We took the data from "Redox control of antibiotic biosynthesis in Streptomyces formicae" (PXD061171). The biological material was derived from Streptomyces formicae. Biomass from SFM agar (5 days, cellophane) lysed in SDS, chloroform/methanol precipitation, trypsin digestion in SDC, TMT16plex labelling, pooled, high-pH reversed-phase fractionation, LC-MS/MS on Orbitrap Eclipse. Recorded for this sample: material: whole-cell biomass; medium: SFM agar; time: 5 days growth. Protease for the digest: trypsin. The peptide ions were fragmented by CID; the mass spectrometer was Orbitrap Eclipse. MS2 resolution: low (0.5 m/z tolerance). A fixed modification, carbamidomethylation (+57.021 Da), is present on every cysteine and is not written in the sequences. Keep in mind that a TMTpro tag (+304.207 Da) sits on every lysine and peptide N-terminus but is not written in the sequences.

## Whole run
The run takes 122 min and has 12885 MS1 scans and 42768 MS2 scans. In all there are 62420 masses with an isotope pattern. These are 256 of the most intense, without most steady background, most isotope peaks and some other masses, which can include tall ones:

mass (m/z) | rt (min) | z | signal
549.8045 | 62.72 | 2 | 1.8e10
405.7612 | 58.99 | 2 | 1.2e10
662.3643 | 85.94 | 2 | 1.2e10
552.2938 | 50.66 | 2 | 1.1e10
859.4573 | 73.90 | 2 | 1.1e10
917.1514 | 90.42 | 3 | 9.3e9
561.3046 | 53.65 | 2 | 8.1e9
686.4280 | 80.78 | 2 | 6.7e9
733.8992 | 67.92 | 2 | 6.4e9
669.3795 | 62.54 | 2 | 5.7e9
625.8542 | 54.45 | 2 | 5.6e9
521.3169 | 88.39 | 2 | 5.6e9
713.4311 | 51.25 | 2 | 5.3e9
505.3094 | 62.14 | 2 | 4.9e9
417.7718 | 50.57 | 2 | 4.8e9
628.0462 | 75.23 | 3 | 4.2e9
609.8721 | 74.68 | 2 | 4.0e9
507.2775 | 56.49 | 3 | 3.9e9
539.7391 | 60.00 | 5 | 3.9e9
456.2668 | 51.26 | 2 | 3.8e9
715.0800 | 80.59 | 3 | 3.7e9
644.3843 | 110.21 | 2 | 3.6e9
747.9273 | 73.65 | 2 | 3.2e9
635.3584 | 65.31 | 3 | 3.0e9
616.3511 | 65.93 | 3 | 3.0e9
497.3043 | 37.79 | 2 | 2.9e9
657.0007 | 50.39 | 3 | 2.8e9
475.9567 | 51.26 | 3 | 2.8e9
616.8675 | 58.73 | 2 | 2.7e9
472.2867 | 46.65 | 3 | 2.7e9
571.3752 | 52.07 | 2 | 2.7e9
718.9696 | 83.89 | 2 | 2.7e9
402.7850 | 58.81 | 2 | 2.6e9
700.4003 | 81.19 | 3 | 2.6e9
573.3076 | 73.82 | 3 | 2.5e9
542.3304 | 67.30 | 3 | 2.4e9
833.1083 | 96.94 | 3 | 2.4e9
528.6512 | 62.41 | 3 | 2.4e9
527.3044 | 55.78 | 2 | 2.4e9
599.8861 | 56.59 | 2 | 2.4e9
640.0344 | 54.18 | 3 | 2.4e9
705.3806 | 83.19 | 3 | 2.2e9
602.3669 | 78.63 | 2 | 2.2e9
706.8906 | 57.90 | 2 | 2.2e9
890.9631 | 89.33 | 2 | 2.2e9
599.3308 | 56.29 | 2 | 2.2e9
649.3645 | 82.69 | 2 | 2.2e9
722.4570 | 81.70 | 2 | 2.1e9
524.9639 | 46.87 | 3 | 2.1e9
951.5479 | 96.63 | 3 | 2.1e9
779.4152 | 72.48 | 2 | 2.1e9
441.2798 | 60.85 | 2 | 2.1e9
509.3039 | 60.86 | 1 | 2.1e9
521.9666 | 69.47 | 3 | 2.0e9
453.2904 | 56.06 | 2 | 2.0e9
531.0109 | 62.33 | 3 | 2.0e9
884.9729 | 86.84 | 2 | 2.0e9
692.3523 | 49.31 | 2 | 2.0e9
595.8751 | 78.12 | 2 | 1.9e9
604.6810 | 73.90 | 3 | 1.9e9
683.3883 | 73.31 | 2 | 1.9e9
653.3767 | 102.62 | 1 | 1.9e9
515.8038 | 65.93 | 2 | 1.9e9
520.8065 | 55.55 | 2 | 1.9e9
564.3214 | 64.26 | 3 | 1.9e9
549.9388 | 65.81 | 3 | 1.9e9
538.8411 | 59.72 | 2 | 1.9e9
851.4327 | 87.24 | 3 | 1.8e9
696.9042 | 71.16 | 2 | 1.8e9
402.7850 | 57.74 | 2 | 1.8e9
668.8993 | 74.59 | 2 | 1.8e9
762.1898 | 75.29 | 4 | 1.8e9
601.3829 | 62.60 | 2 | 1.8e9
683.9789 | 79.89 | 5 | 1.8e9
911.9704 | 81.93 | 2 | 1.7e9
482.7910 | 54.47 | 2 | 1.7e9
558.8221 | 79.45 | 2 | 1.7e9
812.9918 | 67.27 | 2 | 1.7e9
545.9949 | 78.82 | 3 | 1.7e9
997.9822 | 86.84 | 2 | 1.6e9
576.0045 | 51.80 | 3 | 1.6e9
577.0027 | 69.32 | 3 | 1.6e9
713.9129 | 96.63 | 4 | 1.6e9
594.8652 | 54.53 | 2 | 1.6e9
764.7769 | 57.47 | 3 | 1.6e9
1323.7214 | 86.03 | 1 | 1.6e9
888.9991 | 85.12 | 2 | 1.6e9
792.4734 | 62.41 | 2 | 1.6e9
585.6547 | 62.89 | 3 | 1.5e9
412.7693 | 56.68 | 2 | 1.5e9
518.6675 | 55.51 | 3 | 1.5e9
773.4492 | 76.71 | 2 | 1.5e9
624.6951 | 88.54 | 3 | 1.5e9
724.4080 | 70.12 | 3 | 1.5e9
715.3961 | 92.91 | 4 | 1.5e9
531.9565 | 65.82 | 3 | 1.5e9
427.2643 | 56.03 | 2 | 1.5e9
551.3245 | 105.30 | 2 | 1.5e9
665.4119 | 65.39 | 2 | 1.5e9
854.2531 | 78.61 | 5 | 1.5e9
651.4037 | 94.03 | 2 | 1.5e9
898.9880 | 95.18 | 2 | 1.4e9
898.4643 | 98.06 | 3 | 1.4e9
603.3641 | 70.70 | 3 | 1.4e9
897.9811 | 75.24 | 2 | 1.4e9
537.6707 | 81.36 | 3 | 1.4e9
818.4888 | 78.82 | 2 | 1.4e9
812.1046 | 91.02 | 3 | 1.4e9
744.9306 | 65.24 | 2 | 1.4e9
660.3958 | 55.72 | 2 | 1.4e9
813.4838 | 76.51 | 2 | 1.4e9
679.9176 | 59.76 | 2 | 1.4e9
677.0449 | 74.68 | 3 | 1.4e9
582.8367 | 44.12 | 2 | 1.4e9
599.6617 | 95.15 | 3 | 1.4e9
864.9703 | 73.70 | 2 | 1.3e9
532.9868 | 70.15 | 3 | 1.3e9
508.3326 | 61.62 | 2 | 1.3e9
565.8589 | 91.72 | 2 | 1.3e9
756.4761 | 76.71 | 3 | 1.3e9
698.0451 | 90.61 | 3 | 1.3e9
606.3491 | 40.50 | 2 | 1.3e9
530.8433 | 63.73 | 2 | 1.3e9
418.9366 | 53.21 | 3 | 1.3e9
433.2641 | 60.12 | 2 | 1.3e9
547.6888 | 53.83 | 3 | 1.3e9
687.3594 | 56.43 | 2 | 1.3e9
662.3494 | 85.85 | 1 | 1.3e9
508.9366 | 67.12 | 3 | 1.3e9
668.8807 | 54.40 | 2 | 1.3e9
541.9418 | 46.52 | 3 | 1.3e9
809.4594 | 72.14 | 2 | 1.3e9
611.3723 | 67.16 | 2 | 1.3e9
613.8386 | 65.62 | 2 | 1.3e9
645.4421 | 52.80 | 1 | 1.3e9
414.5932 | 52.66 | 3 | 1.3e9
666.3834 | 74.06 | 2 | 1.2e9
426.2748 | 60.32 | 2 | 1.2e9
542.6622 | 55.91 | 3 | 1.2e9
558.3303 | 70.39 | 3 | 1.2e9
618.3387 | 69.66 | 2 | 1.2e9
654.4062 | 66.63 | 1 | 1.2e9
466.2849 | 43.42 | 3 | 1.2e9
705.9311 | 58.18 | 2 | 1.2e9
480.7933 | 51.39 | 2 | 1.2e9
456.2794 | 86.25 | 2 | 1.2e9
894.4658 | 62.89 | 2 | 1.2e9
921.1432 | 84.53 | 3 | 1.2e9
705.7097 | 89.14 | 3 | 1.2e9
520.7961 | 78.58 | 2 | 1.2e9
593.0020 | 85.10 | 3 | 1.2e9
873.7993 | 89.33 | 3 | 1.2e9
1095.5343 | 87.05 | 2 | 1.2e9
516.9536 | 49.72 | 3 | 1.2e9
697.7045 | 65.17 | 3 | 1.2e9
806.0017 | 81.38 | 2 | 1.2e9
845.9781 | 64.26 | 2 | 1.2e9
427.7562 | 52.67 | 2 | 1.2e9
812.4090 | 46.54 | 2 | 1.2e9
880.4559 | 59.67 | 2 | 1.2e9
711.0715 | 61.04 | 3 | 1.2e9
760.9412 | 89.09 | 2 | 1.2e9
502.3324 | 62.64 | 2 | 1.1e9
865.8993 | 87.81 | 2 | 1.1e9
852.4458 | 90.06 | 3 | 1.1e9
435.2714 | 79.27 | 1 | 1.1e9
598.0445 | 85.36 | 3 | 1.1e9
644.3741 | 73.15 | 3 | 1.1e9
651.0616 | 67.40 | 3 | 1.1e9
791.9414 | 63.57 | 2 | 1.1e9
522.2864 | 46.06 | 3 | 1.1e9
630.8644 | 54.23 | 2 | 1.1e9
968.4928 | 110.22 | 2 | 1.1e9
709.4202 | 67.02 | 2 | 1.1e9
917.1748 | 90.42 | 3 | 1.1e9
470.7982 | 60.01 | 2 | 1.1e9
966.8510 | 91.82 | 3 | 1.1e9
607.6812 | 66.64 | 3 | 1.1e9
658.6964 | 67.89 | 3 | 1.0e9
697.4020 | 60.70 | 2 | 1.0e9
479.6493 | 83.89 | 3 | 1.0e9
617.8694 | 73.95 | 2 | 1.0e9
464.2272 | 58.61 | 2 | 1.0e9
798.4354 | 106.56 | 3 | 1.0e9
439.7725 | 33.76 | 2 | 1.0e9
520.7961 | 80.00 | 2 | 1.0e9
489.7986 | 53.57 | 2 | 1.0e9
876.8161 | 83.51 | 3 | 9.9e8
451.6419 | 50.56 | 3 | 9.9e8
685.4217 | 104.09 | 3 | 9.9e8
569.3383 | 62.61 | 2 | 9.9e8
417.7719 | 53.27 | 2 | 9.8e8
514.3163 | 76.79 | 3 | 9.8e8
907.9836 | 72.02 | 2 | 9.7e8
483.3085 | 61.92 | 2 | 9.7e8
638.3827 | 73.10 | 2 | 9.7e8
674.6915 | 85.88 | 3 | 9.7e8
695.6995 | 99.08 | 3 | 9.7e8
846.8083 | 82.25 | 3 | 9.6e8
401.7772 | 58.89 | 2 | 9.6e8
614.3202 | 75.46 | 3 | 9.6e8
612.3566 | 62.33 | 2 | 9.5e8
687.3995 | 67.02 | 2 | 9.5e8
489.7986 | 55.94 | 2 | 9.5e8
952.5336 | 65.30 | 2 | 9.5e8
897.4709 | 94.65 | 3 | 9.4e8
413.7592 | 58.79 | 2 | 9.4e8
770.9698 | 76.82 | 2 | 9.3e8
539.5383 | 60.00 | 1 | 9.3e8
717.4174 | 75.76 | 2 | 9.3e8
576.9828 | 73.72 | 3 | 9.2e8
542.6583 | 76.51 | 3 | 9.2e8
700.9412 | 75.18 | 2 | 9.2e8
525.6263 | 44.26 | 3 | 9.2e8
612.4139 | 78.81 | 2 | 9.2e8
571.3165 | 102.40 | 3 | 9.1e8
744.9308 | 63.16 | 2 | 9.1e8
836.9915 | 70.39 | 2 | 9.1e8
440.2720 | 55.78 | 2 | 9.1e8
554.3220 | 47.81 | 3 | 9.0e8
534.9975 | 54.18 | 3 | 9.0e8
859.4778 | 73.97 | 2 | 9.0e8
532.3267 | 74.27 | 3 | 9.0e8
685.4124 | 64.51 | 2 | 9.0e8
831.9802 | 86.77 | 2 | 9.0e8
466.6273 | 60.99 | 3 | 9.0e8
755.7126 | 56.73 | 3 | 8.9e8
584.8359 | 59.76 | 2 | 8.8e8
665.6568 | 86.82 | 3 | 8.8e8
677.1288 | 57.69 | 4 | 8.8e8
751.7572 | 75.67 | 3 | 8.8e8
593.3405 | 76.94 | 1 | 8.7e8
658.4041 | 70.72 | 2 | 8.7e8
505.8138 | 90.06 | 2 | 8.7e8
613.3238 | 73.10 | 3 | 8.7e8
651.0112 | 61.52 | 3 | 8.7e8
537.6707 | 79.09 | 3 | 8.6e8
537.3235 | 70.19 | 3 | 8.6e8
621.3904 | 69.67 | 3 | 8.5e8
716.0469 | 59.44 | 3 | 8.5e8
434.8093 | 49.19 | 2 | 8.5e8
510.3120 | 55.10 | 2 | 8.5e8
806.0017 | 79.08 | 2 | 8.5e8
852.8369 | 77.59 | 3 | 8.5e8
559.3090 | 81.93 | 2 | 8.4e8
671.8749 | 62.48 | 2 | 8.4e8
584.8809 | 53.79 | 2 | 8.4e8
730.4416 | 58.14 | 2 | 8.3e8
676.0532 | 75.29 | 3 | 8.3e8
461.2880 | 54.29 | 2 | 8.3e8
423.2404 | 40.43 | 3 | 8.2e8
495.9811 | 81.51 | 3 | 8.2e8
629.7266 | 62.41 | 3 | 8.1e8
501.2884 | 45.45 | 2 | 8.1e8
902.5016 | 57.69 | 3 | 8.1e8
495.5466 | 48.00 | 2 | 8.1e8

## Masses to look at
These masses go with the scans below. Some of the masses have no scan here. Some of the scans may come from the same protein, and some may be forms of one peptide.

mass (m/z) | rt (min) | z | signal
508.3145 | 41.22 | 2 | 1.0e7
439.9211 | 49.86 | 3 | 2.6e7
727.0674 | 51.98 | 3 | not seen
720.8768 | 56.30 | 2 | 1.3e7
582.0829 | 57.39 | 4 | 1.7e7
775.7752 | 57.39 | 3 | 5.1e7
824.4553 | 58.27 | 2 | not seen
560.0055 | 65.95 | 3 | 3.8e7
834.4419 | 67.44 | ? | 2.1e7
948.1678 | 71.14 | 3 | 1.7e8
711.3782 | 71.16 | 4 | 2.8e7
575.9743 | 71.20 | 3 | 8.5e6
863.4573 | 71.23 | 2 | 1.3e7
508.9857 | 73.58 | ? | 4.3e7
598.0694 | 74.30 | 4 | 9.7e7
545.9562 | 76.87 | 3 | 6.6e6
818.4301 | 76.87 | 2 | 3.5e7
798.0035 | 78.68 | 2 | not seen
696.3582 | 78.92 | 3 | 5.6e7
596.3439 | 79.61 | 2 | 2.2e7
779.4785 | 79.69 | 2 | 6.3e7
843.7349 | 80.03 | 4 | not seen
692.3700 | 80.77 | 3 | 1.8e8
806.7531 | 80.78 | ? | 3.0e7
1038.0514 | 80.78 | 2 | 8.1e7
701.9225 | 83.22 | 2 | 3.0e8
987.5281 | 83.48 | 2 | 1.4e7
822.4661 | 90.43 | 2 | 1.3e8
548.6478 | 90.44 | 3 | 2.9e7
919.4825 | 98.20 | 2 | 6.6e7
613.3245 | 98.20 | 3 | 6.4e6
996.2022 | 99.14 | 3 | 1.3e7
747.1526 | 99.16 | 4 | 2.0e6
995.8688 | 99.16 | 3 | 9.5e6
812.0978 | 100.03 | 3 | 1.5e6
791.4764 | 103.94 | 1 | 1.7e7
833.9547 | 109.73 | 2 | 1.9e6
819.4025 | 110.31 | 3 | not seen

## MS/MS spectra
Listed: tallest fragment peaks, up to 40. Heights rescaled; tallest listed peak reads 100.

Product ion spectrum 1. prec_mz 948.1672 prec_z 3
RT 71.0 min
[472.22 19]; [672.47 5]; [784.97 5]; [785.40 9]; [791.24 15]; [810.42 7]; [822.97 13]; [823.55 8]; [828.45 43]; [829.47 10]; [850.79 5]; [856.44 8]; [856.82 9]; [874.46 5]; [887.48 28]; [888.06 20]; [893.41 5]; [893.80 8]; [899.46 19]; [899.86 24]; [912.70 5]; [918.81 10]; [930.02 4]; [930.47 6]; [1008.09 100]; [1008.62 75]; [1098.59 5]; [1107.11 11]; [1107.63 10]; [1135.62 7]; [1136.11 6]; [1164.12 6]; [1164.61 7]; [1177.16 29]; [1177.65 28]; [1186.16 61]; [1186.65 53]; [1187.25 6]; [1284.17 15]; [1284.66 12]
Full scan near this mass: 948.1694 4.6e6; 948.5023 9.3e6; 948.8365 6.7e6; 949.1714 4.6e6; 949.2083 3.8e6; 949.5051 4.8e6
Fragment annotation:
ion	m/z
b15^2+	1008.09
b19^2+	1186.16
y9	828.45
b19-H2O^2+	1177.16
b13^2+	887.48
b22^3+	899.86
y5	472.22
b19^3+	791.24
b21^2+	1284.17
b12^2+	822.97
b17^2+	1107.11
b23^3+	918.81
y9 13C	829.47
b21^3+	856.82
y9-H2O	810.42
Proposed sequence: RVVYLVTGEHADEIQPTGTPVEGA
Estimated confidence: 0.90

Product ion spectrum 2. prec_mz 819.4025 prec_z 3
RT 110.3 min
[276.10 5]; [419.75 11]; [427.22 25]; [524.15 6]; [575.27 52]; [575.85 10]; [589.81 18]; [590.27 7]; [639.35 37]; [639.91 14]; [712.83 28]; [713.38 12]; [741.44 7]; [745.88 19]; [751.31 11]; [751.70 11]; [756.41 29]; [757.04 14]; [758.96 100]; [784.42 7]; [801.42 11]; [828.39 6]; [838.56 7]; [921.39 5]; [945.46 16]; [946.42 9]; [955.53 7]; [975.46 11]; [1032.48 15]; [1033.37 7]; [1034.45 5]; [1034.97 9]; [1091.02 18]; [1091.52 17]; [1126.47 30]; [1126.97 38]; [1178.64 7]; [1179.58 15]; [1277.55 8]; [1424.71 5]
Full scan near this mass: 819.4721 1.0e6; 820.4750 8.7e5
Fragment annotation:
ion	m/z
y4	575.27
b19^2+	1126.97
b10^2+	639.35
b12^2+	756.41
b11^2+	712.83
b9^2+	589.81
b18^2+	1091.02
y8	945.46
y10	1179.58
y9	1032.48
y8 13C	946.42
b17^2+	1034.97
b10	1277.55
b9	1178.64
y9 13C	1033.37
b11	1424.71
b6	921.39
y2	276.10
Proposed sequence: SEDGEVSGLVFSPDSAWLAW
Estimated confidence: 0.90

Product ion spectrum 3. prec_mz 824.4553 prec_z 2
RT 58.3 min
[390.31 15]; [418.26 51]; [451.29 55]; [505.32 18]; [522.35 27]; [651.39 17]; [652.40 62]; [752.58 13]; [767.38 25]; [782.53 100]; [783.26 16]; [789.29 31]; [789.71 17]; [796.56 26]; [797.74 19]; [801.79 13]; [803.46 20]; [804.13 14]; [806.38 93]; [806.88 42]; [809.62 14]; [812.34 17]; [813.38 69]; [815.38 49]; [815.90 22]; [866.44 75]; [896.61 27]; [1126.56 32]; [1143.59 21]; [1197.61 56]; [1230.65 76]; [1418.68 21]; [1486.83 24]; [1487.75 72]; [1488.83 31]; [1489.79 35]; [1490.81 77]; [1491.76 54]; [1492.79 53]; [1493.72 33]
Fragment annotation:
ion	m/z
y4	782.53
y8	1230.65
b5	866.44
b8	1197.61
y1	451.29
b1	418.26
prec-H2O^2+	815.38
b7	1126.56
y2	522.35
y5	896.61
y7	1143.59
b2	505.32
a1	390.31
b4	752.58
Proposed sequence: LSSCNPYAK
Estimated confidence: 0.99

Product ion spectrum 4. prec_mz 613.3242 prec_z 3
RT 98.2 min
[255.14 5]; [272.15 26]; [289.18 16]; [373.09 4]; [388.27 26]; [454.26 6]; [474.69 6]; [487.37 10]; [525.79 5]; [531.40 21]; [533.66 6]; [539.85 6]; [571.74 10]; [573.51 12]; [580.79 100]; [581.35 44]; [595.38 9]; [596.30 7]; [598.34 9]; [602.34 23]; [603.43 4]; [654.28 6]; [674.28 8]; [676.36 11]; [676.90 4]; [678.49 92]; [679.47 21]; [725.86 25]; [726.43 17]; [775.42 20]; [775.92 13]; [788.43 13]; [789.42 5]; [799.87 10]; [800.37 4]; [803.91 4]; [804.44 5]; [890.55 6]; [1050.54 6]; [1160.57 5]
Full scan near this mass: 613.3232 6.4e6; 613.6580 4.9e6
Fragment annotation:
ion	m/z
y10^2+	580.79
b3	678.49
y3-NH3	272.15
y4	388.27
b9^2+	725.86
y6	602.34
b2	531.40
b3 13C	679.47
b10^2+ or b4	775.42
y3	289.18
y7	788.43
b8^2+	676.36
y5	487.37
y10-H2O^2+	571.74
y8^2+	474.69
b6	1050.54
b5	890.55
y11^2+	654.28
y10	1160.57
b6^2+	525.79
y7 13C	789.42
y6 13C	603.43
b11^2+	803.91
Proposed sequence: LLFPDCWDVVGGR
Estimated confidence: 0.99

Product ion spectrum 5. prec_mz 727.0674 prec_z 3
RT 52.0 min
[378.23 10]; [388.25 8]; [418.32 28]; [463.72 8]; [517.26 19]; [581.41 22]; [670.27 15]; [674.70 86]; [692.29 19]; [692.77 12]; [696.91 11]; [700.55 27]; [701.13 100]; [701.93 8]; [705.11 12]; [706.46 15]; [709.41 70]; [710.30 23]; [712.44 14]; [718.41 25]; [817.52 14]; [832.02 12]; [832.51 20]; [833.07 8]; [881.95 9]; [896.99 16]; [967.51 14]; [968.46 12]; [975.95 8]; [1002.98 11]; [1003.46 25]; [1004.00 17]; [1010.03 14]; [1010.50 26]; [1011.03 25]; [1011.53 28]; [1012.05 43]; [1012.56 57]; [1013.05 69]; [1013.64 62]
Fragment annotation:
ion	m/z
b1	418.32
b17^2+	1003.46
y5	517.26
b16^2+ or y9-NH3	967.51
b13^2+	832.02
b4^2+	378.23
y17^2+	881.95
y4	388.25
Proposed sequence: IEHAVAAAQPVRDEAAAR
Estimated confidence: 0.90

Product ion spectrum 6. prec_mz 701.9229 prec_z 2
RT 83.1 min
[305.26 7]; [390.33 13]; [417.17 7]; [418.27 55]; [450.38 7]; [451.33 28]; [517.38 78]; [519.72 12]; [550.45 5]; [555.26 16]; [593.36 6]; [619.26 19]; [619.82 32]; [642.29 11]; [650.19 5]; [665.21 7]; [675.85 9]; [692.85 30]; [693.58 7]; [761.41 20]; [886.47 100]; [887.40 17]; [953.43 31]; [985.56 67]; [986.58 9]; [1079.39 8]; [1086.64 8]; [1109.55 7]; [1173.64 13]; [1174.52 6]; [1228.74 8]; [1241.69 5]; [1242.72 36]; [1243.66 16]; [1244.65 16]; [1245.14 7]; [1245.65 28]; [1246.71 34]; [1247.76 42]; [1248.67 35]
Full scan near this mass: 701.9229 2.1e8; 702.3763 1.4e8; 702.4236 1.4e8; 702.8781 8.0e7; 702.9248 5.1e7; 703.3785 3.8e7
Fragment annotation:
ion	m/z
y8	886.47
b2	517.38
y9	985.56
b1	418.27
prec-H2O^2+	692.85
b4	761.41
y8 13C	887.40
a1	390.33
y6	642.29
y9 13C	986.58
b7	1086.64
b9	1228.74
Proposed sequence: IVPFPVEAAR
Estimated confidence: 0.98

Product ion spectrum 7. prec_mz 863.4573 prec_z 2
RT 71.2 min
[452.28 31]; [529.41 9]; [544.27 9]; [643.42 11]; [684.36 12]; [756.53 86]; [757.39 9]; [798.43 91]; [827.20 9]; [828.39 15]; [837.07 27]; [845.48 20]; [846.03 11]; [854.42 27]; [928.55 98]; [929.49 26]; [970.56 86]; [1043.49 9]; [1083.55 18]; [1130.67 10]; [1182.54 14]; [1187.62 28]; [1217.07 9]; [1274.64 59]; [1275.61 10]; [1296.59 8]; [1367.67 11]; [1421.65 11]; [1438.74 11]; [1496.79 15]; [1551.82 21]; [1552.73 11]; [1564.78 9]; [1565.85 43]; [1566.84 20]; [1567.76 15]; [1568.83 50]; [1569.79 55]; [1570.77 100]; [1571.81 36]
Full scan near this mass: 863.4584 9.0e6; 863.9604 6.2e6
Fragment annotation:
ion	m/z
y9	928.55
b5	798.43
b7	970.56
y7	756.53
y13	1274.64
b1	452.28
y12	1187.62
y9 13C	929.49
b13	1551.82
b8	1083.55
b9	1182.54
b11	1367.67
b12-NH3	1421.65
y6	643.42
b12	1438.74
b13 13C	1552.73
y13 13C	1275.61
y11	1130.67
y10	1043.49
y5	544.27
y7 13C	757.39
b10	1296.59
Proposed sequence: FSGSDGDIVNAAIR
Estimated confidence: 0.99

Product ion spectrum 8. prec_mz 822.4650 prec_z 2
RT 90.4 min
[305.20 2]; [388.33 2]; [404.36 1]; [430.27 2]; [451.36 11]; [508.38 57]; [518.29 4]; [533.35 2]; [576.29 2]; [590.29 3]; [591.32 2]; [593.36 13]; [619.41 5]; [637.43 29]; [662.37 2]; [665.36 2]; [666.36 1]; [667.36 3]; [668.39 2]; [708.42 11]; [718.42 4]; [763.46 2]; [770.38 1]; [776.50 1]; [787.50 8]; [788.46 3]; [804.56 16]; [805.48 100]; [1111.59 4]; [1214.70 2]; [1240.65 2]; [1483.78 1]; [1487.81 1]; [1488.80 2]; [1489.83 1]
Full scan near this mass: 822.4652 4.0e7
Fragment annotation:
ion	m/z
y11	1111.59
b2	533.35
y12	1240.65
b9	1214.70
y4	430.27
Proposed sequence: VEPGEGLLDALAR
Estimated confidence: 0.60

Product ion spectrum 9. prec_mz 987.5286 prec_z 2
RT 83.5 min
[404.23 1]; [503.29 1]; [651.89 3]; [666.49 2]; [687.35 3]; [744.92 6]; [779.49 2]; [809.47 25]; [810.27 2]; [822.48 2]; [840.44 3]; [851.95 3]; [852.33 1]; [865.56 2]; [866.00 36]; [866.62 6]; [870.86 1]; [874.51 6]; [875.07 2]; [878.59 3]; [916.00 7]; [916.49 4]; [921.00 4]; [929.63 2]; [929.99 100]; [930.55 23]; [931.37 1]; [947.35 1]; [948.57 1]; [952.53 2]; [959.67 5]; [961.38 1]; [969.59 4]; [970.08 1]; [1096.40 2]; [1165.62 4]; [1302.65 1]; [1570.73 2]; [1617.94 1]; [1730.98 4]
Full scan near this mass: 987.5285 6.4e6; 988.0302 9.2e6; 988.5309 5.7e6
Fragment annotation:
ion	m/z
b14^2+	929.99
b13^2+	866.00
y7	809.47
b11^2+	744.92
b13	1730.98
b8	1165.62
b5	878.59
b10^2+	687.35
b9^2+	651.89
y7 13C	810.27
Proposed sequence: VVYLVTGEHADEIQP
Estimated confidence: 0.65
Alternatives: VVYLVTGEHADELQP (0.30)

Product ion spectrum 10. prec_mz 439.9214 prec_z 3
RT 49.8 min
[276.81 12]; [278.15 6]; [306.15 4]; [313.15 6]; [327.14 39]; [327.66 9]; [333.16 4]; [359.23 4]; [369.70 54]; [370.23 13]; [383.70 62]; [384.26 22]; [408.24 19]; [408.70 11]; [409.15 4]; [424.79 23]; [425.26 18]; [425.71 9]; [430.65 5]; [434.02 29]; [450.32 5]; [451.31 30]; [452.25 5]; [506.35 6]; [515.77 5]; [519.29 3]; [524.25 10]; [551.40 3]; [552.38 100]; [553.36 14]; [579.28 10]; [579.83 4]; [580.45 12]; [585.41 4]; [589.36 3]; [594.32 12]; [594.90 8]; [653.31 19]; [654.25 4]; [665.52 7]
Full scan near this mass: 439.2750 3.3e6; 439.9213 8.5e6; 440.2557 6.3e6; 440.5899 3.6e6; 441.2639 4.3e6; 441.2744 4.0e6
Fragment annotation:
ion	m/z
y6^2+	383.70
y5^2+	327.14
b5-H2O^2+ or y7-H2O^2+	424.79
b4^2+	384.26
y4	551.40
Proposed sequence: FTLTVNYR
Estimated confidence: 0.25

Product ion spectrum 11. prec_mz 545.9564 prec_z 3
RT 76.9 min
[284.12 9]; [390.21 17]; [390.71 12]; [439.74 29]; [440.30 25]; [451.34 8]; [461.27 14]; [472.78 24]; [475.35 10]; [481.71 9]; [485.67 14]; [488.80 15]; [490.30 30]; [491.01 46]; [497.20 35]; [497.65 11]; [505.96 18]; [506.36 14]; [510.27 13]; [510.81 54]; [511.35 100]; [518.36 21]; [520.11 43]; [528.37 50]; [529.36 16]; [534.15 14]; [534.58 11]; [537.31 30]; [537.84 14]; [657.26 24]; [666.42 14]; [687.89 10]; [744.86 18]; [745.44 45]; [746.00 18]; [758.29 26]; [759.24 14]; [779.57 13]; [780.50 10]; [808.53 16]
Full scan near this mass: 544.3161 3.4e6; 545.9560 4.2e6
Fragment annotation:
ion	m/z
b6^2+	490.30
y7	758.29
y6	657.26
b11^2+	744.86
y9^2+	485.67
y7 13C	759.24
b3	666.42
b4	779.57
b10^2+	687.89
a2	475.35
Proposed sequence: VVYLVTGEHADE
Estimated confidence: 0.85

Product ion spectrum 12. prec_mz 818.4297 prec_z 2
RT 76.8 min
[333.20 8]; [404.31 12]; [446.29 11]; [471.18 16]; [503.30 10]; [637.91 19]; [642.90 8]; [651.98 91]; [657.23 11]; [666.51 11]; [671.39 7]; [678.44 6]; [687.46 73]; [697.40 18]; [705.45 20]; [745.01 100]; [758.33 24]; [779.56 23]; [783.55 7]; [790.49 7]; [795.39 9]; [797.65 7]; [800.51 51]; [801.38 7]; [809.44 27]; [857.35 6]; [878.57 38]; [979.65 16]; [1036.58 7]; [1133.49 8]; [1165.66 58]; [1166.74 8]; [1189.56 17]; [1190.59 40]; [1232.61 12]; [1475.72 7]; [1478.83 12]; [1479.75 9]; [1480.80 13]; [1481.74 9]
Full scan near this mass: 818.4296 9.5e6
The same neutral mass as scan 11, in a different charge state and at about the same time. Recurring here: that scan's b3, b4, b10^2+, b11^2+, y6 and y7.
Fragment annotation:
ion	m/z
b11^2+	745.01
b9^2+	651.98
b10^2+	687.46
b8	1165.66
b5	878.57
prec-H2O^2+	809.44
y7	758.33
b4	779.56
b6	979.65
y4	471.18
y11	1232.61
b1	404.31
b3	666.51
y6	657.23
b2	503.30
y10	1133.49
b8 13C	1166.74
b9-H2O^2+	642.90
b7	1036.58
y8	857.35
b10-H2O^2+	678.44
Proposed sequence: VVYLVTGEHADE
Estimated confidence: 0.99

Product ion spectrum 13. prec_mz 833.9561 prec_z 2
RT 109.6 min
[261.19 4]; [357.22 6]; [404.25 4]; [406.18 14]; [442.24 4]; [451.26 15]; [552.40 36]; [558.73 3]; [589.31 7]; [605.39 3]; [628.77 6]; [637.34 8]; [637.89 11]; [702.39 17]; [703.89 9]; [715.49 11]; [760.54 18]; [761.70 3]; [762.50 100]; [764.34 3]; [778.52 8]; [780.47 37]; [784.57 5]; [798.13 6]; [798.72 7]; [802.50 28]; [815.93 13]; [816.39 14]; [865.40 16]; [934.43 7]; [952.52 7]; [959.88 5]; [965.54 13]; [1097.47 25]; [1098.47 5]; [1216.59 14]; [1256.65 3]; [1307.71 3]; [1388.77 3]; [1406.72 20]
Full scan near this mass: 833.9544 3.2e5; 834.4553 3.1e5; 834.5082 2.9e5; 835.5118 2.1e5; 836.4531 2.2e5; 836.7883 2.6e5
Fragment annotation:
ion	m/z
y2 or a3	552.40
b8-H2O	1097.47
y1	451.26
b9	1216.59
b8-H2O 13C	1098.47
y5-H2O^2+	442.24
y4	764.34
Proposed sequence: FGAADHPDTK
Estimated confidence: 0.25

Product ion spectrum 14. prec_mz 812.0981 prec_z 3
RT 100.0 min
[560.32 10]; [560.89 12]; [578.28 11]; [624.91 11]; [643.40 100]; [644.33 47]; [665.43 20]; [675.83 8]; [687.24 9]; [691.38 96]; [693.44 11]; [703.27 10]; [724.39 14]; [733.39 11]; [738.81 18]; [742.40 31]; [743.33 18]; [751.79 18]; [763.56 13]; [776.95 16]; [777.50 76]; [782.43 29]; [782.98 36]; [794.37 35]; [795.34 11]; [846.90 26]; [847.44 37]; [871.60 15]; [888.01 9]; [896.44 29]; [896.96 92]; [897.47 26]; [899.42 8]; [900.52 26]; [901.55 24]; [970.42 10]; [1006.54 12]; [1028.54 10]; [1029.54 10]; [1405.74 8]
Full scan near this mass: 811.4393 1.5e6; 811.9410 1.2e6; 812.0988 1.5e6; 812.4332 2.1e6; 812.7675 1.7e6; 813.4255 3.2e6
Fragment annotation:
ion	m/z
y6	643.40
b14^2+	896.96
y6 13C	644.33
b13^2+	847.44
y7	742.40
b12^2+	782.43
a4	665.43
y7 13C	743.33
y8 or y16^2+	871.60
b7	1006.54
b11^2+	733.39
b4	693.44
y9	970.42
b10^2+	675.83
Proposed sequence: DTTAISILETDVEVPWGAGR
Estimated confidence: 0.90

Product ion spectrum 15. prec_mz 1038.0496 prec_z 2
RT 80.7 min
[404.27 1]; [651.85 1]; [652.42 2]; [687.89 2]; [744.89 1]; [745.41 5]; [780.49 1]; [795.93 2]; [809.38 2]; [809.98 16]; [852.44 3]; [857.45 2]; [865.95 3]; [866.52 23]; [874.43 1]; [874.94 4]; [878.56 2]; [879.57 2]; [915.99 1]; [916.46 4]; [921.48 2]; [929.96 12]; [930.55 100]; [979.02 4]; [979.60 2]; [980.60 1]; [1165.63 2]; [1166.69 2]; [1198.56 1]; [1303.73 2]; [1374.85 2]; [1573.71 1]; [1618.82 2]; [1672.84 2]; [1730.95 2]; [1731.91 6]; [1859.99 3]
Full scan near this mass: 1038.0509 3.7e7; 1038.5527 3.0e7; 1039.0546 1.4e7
Compared with scan 12, this peptide measures about 439.24 Da heavier. Shared peaks include that scan's b1, b5, b6 and b8.
Fragment annotation:
ion	m/z
b14^2+	929.96
b13^2+	865.95
b12^2+	809.38
b5	878.56
b8	1165.63
b8 13C	1166.69
b13	1730.95
b6	979.60
b1	404.27
b6 13C	980.60
Proposed sequence: VVYLVTGEHADEIQPT
Estimated confidence: 0.90

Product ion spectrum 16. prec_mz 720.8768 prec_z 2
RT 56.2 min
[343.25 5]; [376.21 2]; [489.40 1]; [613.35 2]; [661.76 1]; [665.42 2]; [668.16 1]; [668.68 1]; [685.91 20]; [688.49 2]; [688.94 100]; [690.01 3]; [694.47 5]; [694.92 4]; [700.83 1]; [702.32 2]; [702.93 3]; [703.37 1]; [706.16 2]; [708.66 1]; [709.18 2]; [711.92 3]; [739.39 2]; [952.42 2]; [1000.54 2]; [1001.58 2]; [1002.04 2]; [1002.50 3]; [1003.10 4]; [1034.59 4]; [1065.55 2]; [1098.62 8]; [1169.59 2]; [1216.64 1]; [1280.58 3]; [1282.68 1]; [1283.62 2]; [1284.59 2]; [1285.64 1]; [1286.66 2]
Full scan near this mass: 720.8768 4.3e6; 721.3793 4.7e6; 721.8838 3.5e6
Fragment annotation:
ion	m/z
b7	1098.62
y3	343.25
prec-H2O^2+	711.92
y9	1065.55
b4	739.39
b8	1169.59
Proposed sequence: ALSYPM(+15.99)DAPR
Estimated confidence: 0.90

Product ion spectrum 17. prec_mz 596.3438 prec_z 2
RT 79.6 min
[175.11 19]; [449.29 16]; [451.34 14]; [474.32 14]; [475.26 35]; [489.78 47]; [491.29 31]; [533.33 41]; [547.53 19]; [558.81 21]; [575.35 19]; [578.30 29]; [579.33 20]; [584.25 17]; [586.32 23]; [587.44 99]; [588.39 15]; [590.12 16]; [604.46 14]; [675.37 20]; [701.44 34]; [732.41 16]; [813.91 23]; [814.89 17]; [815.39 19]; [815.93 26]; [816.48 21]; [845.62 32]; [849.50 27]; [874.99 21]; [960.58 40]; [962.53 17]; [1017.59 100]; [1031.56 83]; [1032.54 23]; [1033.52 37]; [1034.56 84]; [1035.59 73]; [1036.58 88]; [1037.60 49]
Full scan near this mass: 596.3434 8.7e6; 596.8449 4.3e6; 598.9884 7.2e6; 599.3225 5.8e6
Fragment annotation:
ion	m/z
b7	1017.59
prec-H2O^2+	587.44
y7	701.44
b5	845.62
b1	491.29
b2-H2O	586.32
b3	675.37
y1	175.11
b4	732.41
b2	604.46
Proposed sequence: WLAGLGDR
Estimated confidence: 0.98

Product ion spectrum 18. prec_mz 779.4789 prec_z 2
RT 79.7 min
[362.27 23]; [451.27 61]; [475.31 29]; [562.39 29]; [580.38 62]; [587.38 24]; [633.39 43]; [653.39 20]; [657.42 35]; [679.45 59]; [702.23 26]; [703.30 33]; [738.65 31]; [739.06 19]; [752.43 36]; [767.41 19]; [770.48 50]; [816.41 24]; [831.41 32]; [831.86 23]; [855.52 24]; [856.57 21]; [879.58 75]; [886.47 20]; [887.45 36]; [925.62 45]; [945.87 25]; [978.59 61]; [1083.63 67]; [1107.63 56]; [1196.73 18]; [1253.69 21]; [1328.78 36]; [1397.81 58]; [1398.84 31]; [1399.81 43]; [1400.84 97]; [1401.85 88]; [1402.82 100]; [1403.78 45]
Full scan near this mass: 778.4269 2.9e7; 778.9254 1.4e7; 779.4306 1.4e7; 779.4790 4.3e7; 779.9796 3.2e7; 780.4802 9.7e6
Fragment annotation:
ion	m/z
b6	879.58
y7	1083.63
y2	580.38
b7	978.59
y1	451.27
y3	679.45
b8	1107.63
prec-H2O^2+	770.48
y5	925.62
b4	633.39
b3	562.39
b2	475.31
b1	362.27
y8	1196.73
Proposed sequence: GISAFVVEK
Estimated confidence: 0.99

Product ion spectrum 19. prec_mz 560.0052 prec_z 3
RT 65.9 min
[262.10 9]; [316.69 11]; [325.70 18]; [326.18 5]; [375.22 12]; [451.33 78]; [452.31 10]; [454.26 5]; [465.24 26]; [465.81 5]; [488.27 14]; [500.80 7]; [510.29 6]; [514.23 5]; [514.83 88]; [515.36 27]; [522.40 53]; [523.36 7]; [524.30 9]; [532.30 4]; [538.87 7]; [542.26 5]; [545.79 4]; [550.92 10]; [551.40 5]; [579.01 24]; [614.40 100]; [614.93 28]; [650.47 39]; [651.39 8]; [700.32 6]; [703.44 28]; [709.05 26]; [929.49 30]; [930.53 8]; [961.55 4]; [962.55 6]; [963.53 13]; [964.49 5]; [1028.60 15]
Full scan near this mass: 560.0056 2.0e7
Fragment annotation:
ion	m/z
b9^2+	614.40
b7^2+	514.83
y1	451.33
y2	522.40
y3	650.47
b6	929.49
b4	703.44
b6^2+	465.24
b8^2+	579.01
y3^2+	325.70
b7	1028.60
y6^2+	488.27
y4^2+	375.22
y1 13C	452.31
b6 13C	930.53
y3 13C	651.39
y2 13C	523.36
y7^2+	545.79
Proposed sequence: AVLDPEVQAK
Estimated confidence: 0.99

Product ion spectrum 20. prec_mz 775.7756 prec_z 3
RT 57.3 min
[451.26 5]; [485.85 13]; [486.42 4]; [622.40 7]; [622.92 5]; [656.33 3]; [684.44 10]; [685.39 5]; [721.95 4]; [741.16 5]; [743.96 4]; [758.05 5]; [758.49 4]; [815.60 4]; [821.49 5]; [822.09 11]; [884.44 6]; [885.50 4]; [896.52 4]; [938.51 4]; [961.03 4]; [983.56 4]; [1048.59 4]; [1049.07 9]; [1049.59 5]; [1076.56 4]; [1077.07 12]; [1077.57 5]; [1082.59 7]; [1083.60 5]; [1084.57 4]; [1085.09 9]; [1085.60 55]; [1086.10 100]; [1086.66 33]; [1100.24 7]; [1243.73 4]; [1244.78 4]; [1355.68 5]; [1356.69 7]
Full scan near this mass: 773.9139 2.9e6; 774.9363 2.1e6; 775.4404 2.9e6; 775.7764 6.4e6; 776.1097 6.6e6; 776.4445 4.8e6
Fragment annotation:
ion	m/z
y4	1086.10
y3^2+	485.85
b3	684.44
y6^2+	622.40
b7	1082.59
b5	884.44
b7 13C	1083.60
b3 13C	685.39
y10^2+	821.49
b10	1355.68
y1	451.26
b6	983.56
b5 13C	885.50
y6	1243.73
y6 13C	1244.78
a3	656.33
Proposed sequence: TYDAEVVGTDSKK
Estimated confidence: 0.99

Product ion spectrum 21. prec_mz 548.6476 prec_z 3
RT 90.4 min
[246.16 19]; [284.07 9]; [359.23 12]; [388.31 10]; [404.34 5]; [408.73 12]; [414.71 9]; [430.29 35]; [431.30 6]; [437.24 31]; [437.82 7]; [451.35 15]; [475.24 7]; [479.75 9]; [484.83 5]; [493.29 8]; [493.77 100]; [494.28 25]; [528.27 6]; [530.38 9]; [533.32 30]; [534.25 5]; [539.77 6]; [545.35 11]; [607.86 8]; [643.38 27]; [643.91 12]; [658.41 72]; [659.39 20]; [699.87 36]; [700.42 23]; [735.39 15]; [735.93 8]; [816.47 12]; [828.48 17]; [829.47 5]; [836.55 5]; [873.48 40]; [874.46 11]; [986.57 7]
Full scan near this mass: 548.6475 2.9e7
Fragment annotation:
ion	m/z
b7^2+	493.77
y6	658.41
b6	873.48
b11^2+	699.87
y4	430.29
b6^2+	437.24
b2	533.32
b10^2+	643.38
y6 13C	659.39
y2	246.16
y8	828.48
b12^2+	735.39
b5	816.47
y3	359.23
b5^2+	408.73
y5	545.35
b6 13C	874.46
y8^2+	414.71
y9^2+	479.75
b9^2+	607.86
b7	986.57
y4 13C	431.30
y5-NH3	528.27
b2 13C	534.25
b7-H2O^2+	484.83
y8 13C	829.47
b1	404.34
Proposed sequence: VEPGEGLLDALAR
Estimated confidence: 0.99

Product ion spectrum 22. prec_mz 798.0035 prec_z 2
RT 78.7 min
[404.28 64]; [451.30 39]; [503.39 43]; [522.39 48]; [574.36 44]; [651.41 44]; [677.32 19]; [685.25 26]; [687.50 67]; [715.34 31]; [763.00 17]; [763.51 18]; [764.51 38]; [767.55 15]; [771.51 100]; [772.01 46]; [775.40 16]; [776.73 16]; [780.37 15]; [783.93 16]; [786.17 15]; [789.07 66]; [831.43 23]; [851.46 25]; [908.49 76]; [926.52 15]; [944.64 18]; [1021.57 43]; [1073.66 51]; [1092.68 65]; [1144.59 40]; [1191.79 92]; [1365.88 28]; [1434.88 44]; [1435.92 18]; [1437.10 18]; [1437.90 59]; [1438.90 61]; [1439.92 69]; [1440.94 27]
Fragment annotation:
ion	m/z
y9	1191.79
y6	908.49
b4	687.50
prec-H2O^2+	789.07
y8	1092.68
b1	404.28
b8	1073.66
y2	522.39
b3	574.36
y3	651.41
b2	503.39
y7	1021.57
b9	1144.59
y1	451.30
y4	764.51
y5	851.46
b6	831.43
b7	944.64
b7-H2O	926.52
Proposed sequence: VVALGSLEAK
Estimated confidence: 0.99

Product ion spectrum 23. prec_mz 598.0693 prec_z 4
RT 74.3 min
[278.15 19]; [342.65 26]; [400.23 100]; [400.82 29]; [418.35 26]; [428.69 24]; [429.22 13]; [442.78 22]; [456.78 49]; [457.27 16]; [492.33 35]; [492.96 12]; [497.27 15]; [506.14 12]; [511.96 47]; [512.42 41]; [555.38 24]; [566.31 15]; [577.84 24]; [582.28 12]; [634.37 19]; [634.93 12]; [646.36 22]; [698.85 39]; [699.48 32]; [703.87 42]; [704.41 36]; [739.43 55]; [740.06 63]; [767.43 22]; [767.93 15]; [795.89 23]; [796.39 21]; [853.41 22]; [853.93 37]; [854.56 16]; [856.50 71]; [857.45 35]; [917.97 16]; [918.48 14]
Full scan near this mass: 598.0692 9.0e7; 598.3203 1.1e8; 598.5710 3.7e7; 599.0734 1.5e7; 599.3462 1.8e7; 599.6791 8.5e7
Fragment annotation:
ion	m/z
b4^2+	400.23
y7	856.50
y13^2+ or b17^3+	739.43
b5^2+	456.78
b11^3+ or b7-H2O^2+	511.96
y12^2+	703.87
b10^2+	698.85
y15^2+	853.93
b6^2+	492.33
y7 13C	857.45
b1	418.35
b3^2+	342.65
b2	555.38
b8^2+	577.84
y14^2+	795.89
y5	646.36
b11^2+	767.43
b9^2+	634.37
b2^2+	278.15
y16^2+	917.97
y8^2+	497.27
b13^3+	582.28
Proposed sequence: LHEDLAGNIEHPLWVGER
Estimated confidence: 0.99

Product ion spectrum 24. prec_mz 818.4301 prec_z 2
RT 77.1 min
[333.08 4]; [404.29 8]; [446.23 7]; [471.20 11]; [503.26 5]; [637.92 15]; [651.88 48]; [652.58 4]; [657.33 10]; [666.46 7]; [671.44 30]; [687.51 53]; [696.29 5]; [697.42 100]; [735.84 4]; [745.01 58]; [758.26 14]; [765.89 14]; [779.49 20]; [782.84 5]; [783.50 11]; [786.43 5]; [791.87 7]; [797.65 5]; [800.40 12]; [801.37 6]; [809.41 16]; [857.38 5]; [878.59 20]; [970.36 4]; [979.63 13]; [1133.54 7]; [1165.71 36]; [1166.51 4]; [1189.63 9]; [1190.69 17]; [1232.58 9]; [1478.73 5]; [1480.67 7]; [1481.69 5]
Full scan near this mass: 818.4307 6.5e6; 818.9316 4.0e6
The same precursor as scan 12 and at about the same time. Shared peaks include that scan's b10^2+, b11^2+, y4, y6, y7, y8, y10 and y11.
Fragment annotation:
ion	m/z
b11^2+	745.01
b10^2+	687.51
b9^2+	651.88
b8	1165.71
b5	878.59
b4	779.49
prec-H2O^2+	809.41
y7	758.26
b6	979.63
y4	471.20
y6	657.33
y11	1232.58
b1	404.29
y10	1133.54
b3	666.46
b2	503.26
y8	857.38
y9	970.36
b8 13C	1166.51
Proposed sequence: VVYLVTGEHADE
Estimated confidence: 0.99

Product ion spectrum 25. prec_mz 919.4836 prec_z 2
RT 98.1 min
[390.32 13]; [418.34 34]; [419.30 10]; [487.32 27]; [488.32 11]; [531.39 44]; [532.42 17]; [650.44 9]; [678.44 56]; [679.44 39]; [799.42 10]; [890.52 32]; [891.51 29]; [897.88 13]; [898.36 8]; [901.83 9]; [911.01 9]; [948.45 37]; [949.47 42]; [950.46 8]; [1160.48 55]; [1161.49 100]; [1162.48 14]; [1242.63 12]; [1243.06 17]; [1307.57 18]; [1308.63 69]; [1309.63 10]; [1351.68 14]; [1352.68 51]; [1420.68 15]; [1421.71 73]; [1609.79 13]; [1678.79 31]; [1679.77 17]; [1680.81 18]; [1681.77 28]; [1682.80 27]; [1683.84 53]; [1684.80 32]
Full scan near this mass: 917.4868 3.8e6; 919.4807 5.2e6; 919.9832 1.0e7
The same neutral mass as scan 4, in a different charge state and at about the same time. Shared peaks include that scan's b2, b3, b5, y5 and y10.
Fragment annotation:
ion	m/z
b3	678.44
y10	1160.48
b2	531.39
y8	948.45
b1	418.34
b5	890.52
y5	487.32
y11	1307.57
y12	1420.68
b8	1351.68
a1	390.32
y5 13C	488.32
b1 13C	419.30
a3	650.44
Proposed sequence: LLFPDCWDVVGGR
Estimated confidence: 0.99

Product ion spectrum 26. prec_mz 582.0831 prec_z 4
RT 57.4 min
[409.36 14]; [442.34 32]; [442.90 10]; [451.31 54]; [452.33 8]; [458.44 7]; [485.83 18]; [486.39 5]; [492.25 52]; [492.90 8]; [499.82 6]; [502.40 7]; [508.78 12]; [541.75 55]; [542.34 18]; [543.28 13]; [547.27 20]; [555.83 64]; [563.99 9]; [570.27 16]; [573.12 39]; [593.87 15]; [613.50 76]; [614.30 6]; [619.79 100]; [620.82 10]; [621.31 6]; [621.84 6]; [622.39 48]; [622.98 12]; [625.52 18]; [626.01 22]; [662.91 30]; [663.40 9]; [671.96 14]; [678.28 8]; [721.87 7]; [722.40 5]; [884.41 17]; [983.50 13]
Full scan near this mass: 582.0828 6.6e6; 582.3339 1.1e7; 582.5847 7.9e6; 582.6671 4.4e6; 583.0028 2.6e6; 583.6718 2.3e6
The same neutral mass as scan 20, at another charge and at about the same time. Shared peaks include that scan's b5, b6, y1, y3^2+ and y6^2+.
Fragment annotation:
ion	m/z
b7^2+	541.75
y1	451.31
b6^2+	492.25
y6^2+	622.39
y7-H2O^2+	662.91
y3^2+	485.83
b5	884.41
b8^2+	570.27
y5^2+	593.87
y7^2+	671.96
b6	983.50
y1 13C	452.33
b10^2+	678.28
Proposed sequence: TYDAEVVGTDSKK
Estimated confidence: 0.99

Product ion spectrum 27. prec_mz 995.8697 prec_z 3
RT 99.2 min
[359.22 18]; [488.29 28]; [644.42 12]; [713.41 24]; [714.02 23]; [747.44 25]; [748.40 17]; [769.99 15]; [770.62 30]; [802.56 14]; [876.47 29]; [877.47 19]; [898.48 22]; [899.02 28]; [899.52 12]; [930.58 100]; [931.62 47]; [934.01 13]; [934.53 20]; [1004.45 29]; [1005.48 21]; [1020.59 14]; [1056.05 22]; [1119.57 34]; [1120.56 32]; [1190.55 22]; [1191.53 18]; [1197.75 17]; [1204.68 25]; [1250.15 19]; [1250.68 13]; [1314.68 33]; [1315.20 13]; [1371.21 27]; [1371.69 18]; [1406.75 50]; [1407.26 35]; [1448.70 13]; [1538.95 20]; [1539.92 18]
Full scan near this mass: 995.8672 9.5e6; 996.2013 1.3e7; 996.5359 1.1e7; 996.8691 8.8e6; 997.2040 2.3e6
Fragment annotation:
ion	m/z
b6	930.58
b6 13C	931.62
y10	1119.57
b23^2+	1314.68
y7	876.47
y9	1004.45
y4	488.29
b15^2+	899.02
b24^2+	1371.21
y6	747.44
b4-H2O or b11^2+	713.41
b19^2+	1056.05
y11	1190.55
y9 13C	1005.48
b16^2+	934.53
b12	1538.95
y7 13C	877.47
b22^2+	1250.15
b12 13C	1539.92
y11 13C	1191.53
y3	359.22
b9	1197.75
b12^2+	769.99
b5	802.56
b3	644.42
Proposed sequence: LILSAQPGIEVIGEAADGAECVELAR
Estimated confidence: 0.90

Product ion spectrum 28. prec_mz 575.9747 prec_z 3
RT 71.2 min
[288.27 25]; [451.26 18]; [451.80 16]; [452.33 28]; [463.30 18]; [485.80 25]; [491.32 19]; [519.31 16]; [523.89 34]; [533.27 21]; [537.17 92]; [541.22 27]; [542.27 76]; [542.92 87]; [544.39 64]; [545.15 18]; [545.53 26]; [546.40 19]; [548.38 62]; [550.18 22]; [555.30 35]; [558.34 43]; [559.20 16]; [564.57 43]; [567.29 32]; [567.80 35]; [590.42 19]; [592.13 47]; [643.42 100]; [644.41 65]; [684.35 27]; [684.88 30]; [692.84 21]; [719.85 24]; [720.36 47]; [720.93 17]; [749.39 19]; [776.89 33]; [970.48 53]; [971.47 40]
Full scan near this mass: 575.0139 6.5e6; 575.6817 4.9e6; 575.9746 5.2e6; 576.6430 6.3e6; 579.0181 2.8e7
The same neutral mass as scan 7, in a different charge state and at about the same time. Shared peaks include that scan's b1, b7, y5 and y6.
Fragment annotation:
ion	m/z
y6	643.42
b8^2+	542.27
y5	544.39
b7	970.48
b12^2+	720.36
b9^2+	592.13
b7 13C	971.47
b13^2+	776.89
b1	452.33
b11^2+	684.35
b7^2+	485.80
y2	288.27
b8-H2O^2+	533.27
Proposed sequence: FSGSDGDIVNAAIR
Estimated confidence: 0.90

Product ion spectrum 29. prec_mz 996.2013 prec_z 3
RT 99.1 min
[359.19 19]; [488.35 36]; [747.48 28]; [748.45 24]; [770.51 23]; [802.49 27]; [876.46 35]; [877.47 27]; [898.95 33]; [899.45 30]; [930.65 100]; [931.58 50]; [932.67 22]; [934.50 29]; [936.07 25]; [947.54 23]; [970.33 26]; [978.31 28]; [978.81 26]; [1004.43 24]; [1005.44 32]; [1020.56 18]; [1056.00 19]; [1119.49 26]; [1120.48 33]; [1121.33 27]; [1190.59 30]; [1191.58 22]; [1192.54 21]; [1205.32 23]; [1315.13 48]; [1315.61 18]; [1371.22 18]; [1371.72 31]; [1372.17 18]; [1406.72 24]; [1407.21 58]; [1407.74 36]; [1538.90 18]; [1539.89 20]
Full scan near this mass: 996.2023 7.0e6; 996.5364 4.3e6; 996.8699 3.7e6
Relative to scan 27, the neutral mass is about 0.99 Da heavier. The peaks in common include scan 27's b24^2+, y3, y4, y6, y7, y9, y10 and y11.
Fragment annotation:
ion	m/z
b25^2+	1407.21
b23^2+	1315.13
y4	488.35
y7	876.46
b15^2+	898.95
b20^2+	1120.48
y11	1190.59
b16^2+	934.50
y6	747.48
b5	802.49
y10	1119.49
y9	1004.43
y8	947.54
b12^2+	770.51
y11 13C	1191.58
b12	1539.89
b19^2+	1056.00
y3	359.19
b18^2+	1020.56
b24^2+	1371.22
Proposed sequence: LILSAQ(+0.98)PGIEVIGEAADGAECVELAR
Estimated confidence: 0.75
Alternatives: LILSAQPGIEVIGEAADGAECVELAR isolated at M+1 (0.15)

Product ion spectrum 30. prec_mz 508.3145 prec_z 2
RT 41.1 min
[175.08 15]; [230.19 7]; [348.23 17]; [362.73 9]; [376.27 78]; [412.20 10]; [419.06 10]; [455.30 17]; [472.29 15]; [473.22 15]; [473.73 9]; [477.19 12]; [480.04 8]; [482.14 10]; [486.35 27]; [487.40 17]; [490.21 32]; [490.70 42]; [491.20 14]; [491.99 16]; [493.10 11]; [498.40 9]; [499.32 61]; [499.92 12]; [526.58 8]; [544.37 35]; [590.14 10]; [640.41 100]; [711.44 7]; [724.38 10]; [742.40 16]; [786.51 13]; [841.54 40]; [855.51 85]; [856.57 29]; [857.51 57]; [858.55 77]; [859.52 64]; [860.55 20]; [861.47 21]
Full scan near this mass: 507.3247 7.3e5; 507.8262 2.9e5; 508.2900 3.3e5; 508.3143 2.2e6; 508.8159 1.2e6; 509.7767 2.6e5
Fragment annotation:
ion	m/z
y6	640.41
b1	376.27
prec-H2O^2+	499.32
b6	841.54
b3	544.37
a1	348.23
b2-H2O or y4-NH3	455.30
b5	742.40
b2	473.22
y1	175.08
y4	472.29
b5-H2O	724.38
Proposed sequence: APAPTVR
Estimated confidence: 0.98

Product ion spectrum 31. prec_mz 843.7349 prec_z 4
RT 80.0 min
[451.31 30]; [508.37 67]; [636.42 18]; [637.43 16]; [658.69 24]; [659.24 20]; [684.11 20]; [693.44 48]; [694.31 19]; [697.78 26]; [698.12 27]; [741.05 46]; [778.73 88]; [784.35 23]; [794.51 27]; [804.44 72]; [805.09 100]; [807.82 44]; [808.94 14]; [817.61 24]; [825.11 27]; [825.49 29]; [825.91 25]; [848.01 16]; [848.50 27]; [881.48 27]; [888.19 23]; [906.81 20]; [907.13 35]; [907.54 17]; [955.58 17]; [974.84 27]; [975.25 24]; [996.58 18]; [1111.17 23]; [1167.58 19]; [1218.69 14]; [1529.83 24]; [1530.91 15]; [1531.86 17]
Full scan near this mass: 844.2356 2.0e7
Fragment annotation:
ion	m/z
b11^2+	804.44
y2	508.37
y4	693.44
y1	451.31
y5 or b2	794.51
y6	881.48
y4 13C	694.31
b18^2+	1167.58
b15^2+	996.58
y3	636.42
b12^2+	848.01
Proposed sequence: KGTVSGVAEAVSPSIVEISASTGQGK
Estimated confidence: 0.90

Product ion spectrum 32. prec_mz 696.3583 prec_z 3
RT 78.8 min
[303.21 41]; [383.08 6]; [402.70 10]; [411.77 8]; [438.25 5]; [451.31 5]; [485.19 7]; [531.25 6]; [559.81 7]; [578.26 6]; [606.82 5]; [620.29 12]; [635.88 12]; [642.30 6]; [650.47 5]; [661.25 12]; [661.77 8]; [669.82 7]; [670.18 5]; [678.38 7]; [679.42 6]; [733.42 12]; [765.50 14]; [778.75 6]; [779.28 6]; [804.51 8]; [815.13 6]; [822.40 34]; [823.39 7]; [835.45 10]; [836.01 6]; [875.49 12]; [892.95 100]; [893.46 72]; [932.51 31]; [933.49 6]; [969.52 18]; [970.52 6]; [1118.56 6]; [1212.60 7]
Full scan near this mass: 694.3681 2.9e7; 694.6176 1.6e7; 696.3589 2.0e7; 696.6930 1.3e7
Fragment annotation:
ion	m/z
b14^2+	892.95
y2	303.21
y7	822.40
b7	932.51
y8	969.52
y6	765.50
b4	733.42
b6	875.49
b3	620.29
b5^2+ or y7-H2O^2+	402.70
b13^2+	835.45
b5	804.51
b10^2+	661.77
y7^2+	411.77
y7 13C	823.39
y10	1212.60
y8^2+	485.19
b8^2+	559.81
y11^2+	642.30
y9^2+	578.26
y8 13C	970.52
b8	1118.56
b7 13C	933.49
y10^2+	606.82
Proposed sequence: DEAIAAGWFGPHIDQR
Estimated confidence: 0.99

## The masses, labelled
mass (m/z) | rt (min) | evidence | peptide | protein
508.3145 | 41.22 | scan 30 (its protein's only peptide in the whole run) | APAPTVR | Uncharacterized protein (A0A291Q3G4) (rests on one peptide)
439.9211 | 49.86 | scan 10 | FTLTVNYR (only a guess) | Putative helicase protein (A0A291Q9F3), if the peptide is right
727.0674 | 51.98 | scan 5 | IEHAVAAAQPVRDEAAAR | Cys-tRNA(Pro) deacylase YbaK (A0A291QC71)
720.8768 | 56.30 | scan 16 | ALSYPM(+15.99)DAPR | Tricorn protease homolog (A0A291Q885)
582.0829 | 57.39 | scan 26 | TYDAEVVGTDSKK | Putative protease (A0A291QBH1)
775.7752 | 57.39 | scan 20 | TYDAEVVGTDSKK | Putative protease (A0A291QBH1)
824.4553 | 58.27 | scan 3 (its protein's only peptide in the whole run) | LSSCNPYAK | Putative integral membrane protein (A0A291Q851) (rests on one peptide)
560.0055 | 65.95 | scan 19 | AVLDPEVQAK | Cys-tRNA(Pro) deacylase YbaK (A0A291QC71)
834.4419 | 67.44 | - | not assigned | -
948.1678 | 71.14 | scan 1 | RVVYLVTGEHADEIQPTGTPVEGA | Phosphate-specific transport system accessory protein PhoU (A0A291QB74)
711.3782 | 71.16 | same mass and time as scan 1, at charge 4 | RVVYLVTGEHADEIQPTGTPVEGA | Phosphate-specific transport system accessory protein PhoU (A0A291QB74)
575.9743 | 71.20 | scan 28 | FSGSDGDIVNAAIR | Tricorn protease homolog (A0A291Q885)
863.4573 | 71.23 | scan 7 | FSGSDGDIVNAAIR | Tricorn protease homolog (A0A291Q885)
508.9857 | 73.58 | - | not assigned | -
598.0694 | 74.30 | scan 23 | LHEDLAGNIEHPLWVGER | Tricorn protease homolog (A0A291Q885)
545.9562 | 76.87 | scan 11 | VVYLVTGEHADE | Phosphate-specific transport system accessory protein PhoU (A0A291QB74)
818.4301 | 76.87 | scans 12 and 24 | VVYLVTGEHADE | Phosphate-specific transport system accessory protein PhoU (A0A291QB74)
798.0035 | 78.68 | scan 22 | VVALGSLEAK | Putative helicase protein (A0A291Q9F3)
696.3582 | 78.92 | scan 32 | DEAIAAGWFGPHIDQR | Alkaline phosphodiesterase I / Nucleotide pyrophosphatase (A0A291QHG6)
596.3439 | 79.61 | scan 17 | WLAGLGDR | Putative helicase protein (A0A291Q9F3)
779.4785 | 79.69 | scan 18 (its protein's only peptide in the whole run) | GISAFVVEK | Acyl-CoA dehydrogenase (A0ABY3WVY7) (rests on one peptide)
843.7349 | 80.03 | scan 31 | KGTVSGVAEAVSPSIVEISASTGQGK | Putative protease (A0A291QBH1)
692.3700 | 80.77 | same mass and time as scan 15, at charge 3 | VVYLVTGEHADEIQPT | Phosphate-specific transport system accessory protein PhoU (A0A291QB74)
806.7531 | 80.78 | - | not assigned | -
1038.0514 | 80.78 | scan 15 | VVYLVTGEHADEIQPT | Phosphate-specific transport system accessory protein PhoU (A0A291QB74)
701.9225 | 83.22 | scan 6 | IVPFPVEAAR | Tricorn protease homolog (A0A291Q885)
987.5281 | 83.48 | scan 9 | VVYLVTGEHADEIQP (I or L uncertain) | Phosphate-specific transport system accessory protein PhoU (A0A291QB74)
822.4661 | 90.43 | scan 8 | VEPGEGLLDALAR (uncertain) | NTP pyrophosphohydrolase (A0A291Q3M0), if the peptide is right
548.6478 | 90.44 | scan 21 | VEPGEGLLDALAR | NTP pyrophosphohydrolase (A0A291Q3M0)
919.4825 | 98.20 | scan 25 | LLFPDCWDVVGGR | NTP pyrophosphohydrolase (A0A291Q3M0)
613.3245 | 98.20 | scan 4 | LLFPDCWDVVGGR | NTP pyrophosphohydrolase (A0A291Q3M0)
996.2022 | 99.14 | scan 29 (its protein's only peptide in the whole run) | LILSAQ(+0.98)PGIEVIGEAADGAECVELAR (uncertain) | DNA-binding response regulator, LuxR family (A0A291QKF8) (rests on one peptide)
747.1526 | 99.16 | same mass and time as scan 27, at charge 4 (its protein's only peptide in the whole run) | LILSAQPGIEVIGEAADGAECVELAR | DNA-binding response regulator, LuxR family (A0A291QKF8) (rests on one peptide)
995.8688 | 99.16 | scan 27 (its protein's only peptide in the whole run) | LILSAQPGIEVIGEAADGAECVELAR | DNA-binding response regulator, LuxR family (A0A291QKF8) (rests on one peptide)
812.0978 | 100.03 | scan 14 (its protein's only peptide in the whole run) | DTTAISILETDVEVPWGAGR | Putative helicase (A0A291QCZ7) (rests on one peptide)
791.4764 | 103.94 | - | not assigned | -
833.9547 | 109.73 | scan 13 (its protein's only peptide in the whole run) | FGAADHPDTK (only a guess) | purL, if the peptide is right (rests on one peptide)
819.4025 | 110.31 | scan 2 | SEDGEVSGLVFSPDSAWLAW | Tricorn protease homolog (A0A291Q885)

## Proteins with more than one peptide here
- Scans 1, 9, 11, 12, 15 and 24: 4 peptides of Phosphate-specific transport system accessory protein PhoU (KY5_3738, A0A291QB74). These scans cover residues 203-226 of its 226 residues.
- Scans 2, 6, 7, 16, 23 and 28: 5 peptides of Tricorn protease homolog (KY5_2665c, A0A291Q885). These scans cover residues 190-207, 424-443, 565-574, 945-954 and 964-977 of its 1075 residues.
- Scans 4, 21 and 25: 2 peptides of NTP pyrophosphohydrolase (KY5_1067, A0A291Q3M0). These scans cover residues 44-69 of its 167 residues. Scan 8 may belong here too.
- Scans 5 and 19: 2 peptides of Cys-tRNA(Pro) deacylase YbaK (KY5_4088c, A0A291QC71). These scans cover residues 107-124 and 210-219 of its 232 residues.
- Scans 17 and 22: 2 peptides of Putative helicase protein (KY5_3109c, A0A291Q9F3). These scans cover residues 717-734 of its 792 residues. Scan 10 may belong here too.
- Scans 20, 26 and 31: 2 peptides of Putative protease (KY5_3795, A0A291QBH1). These scans cover residues 99-124 and 160-172 of its 339 residues.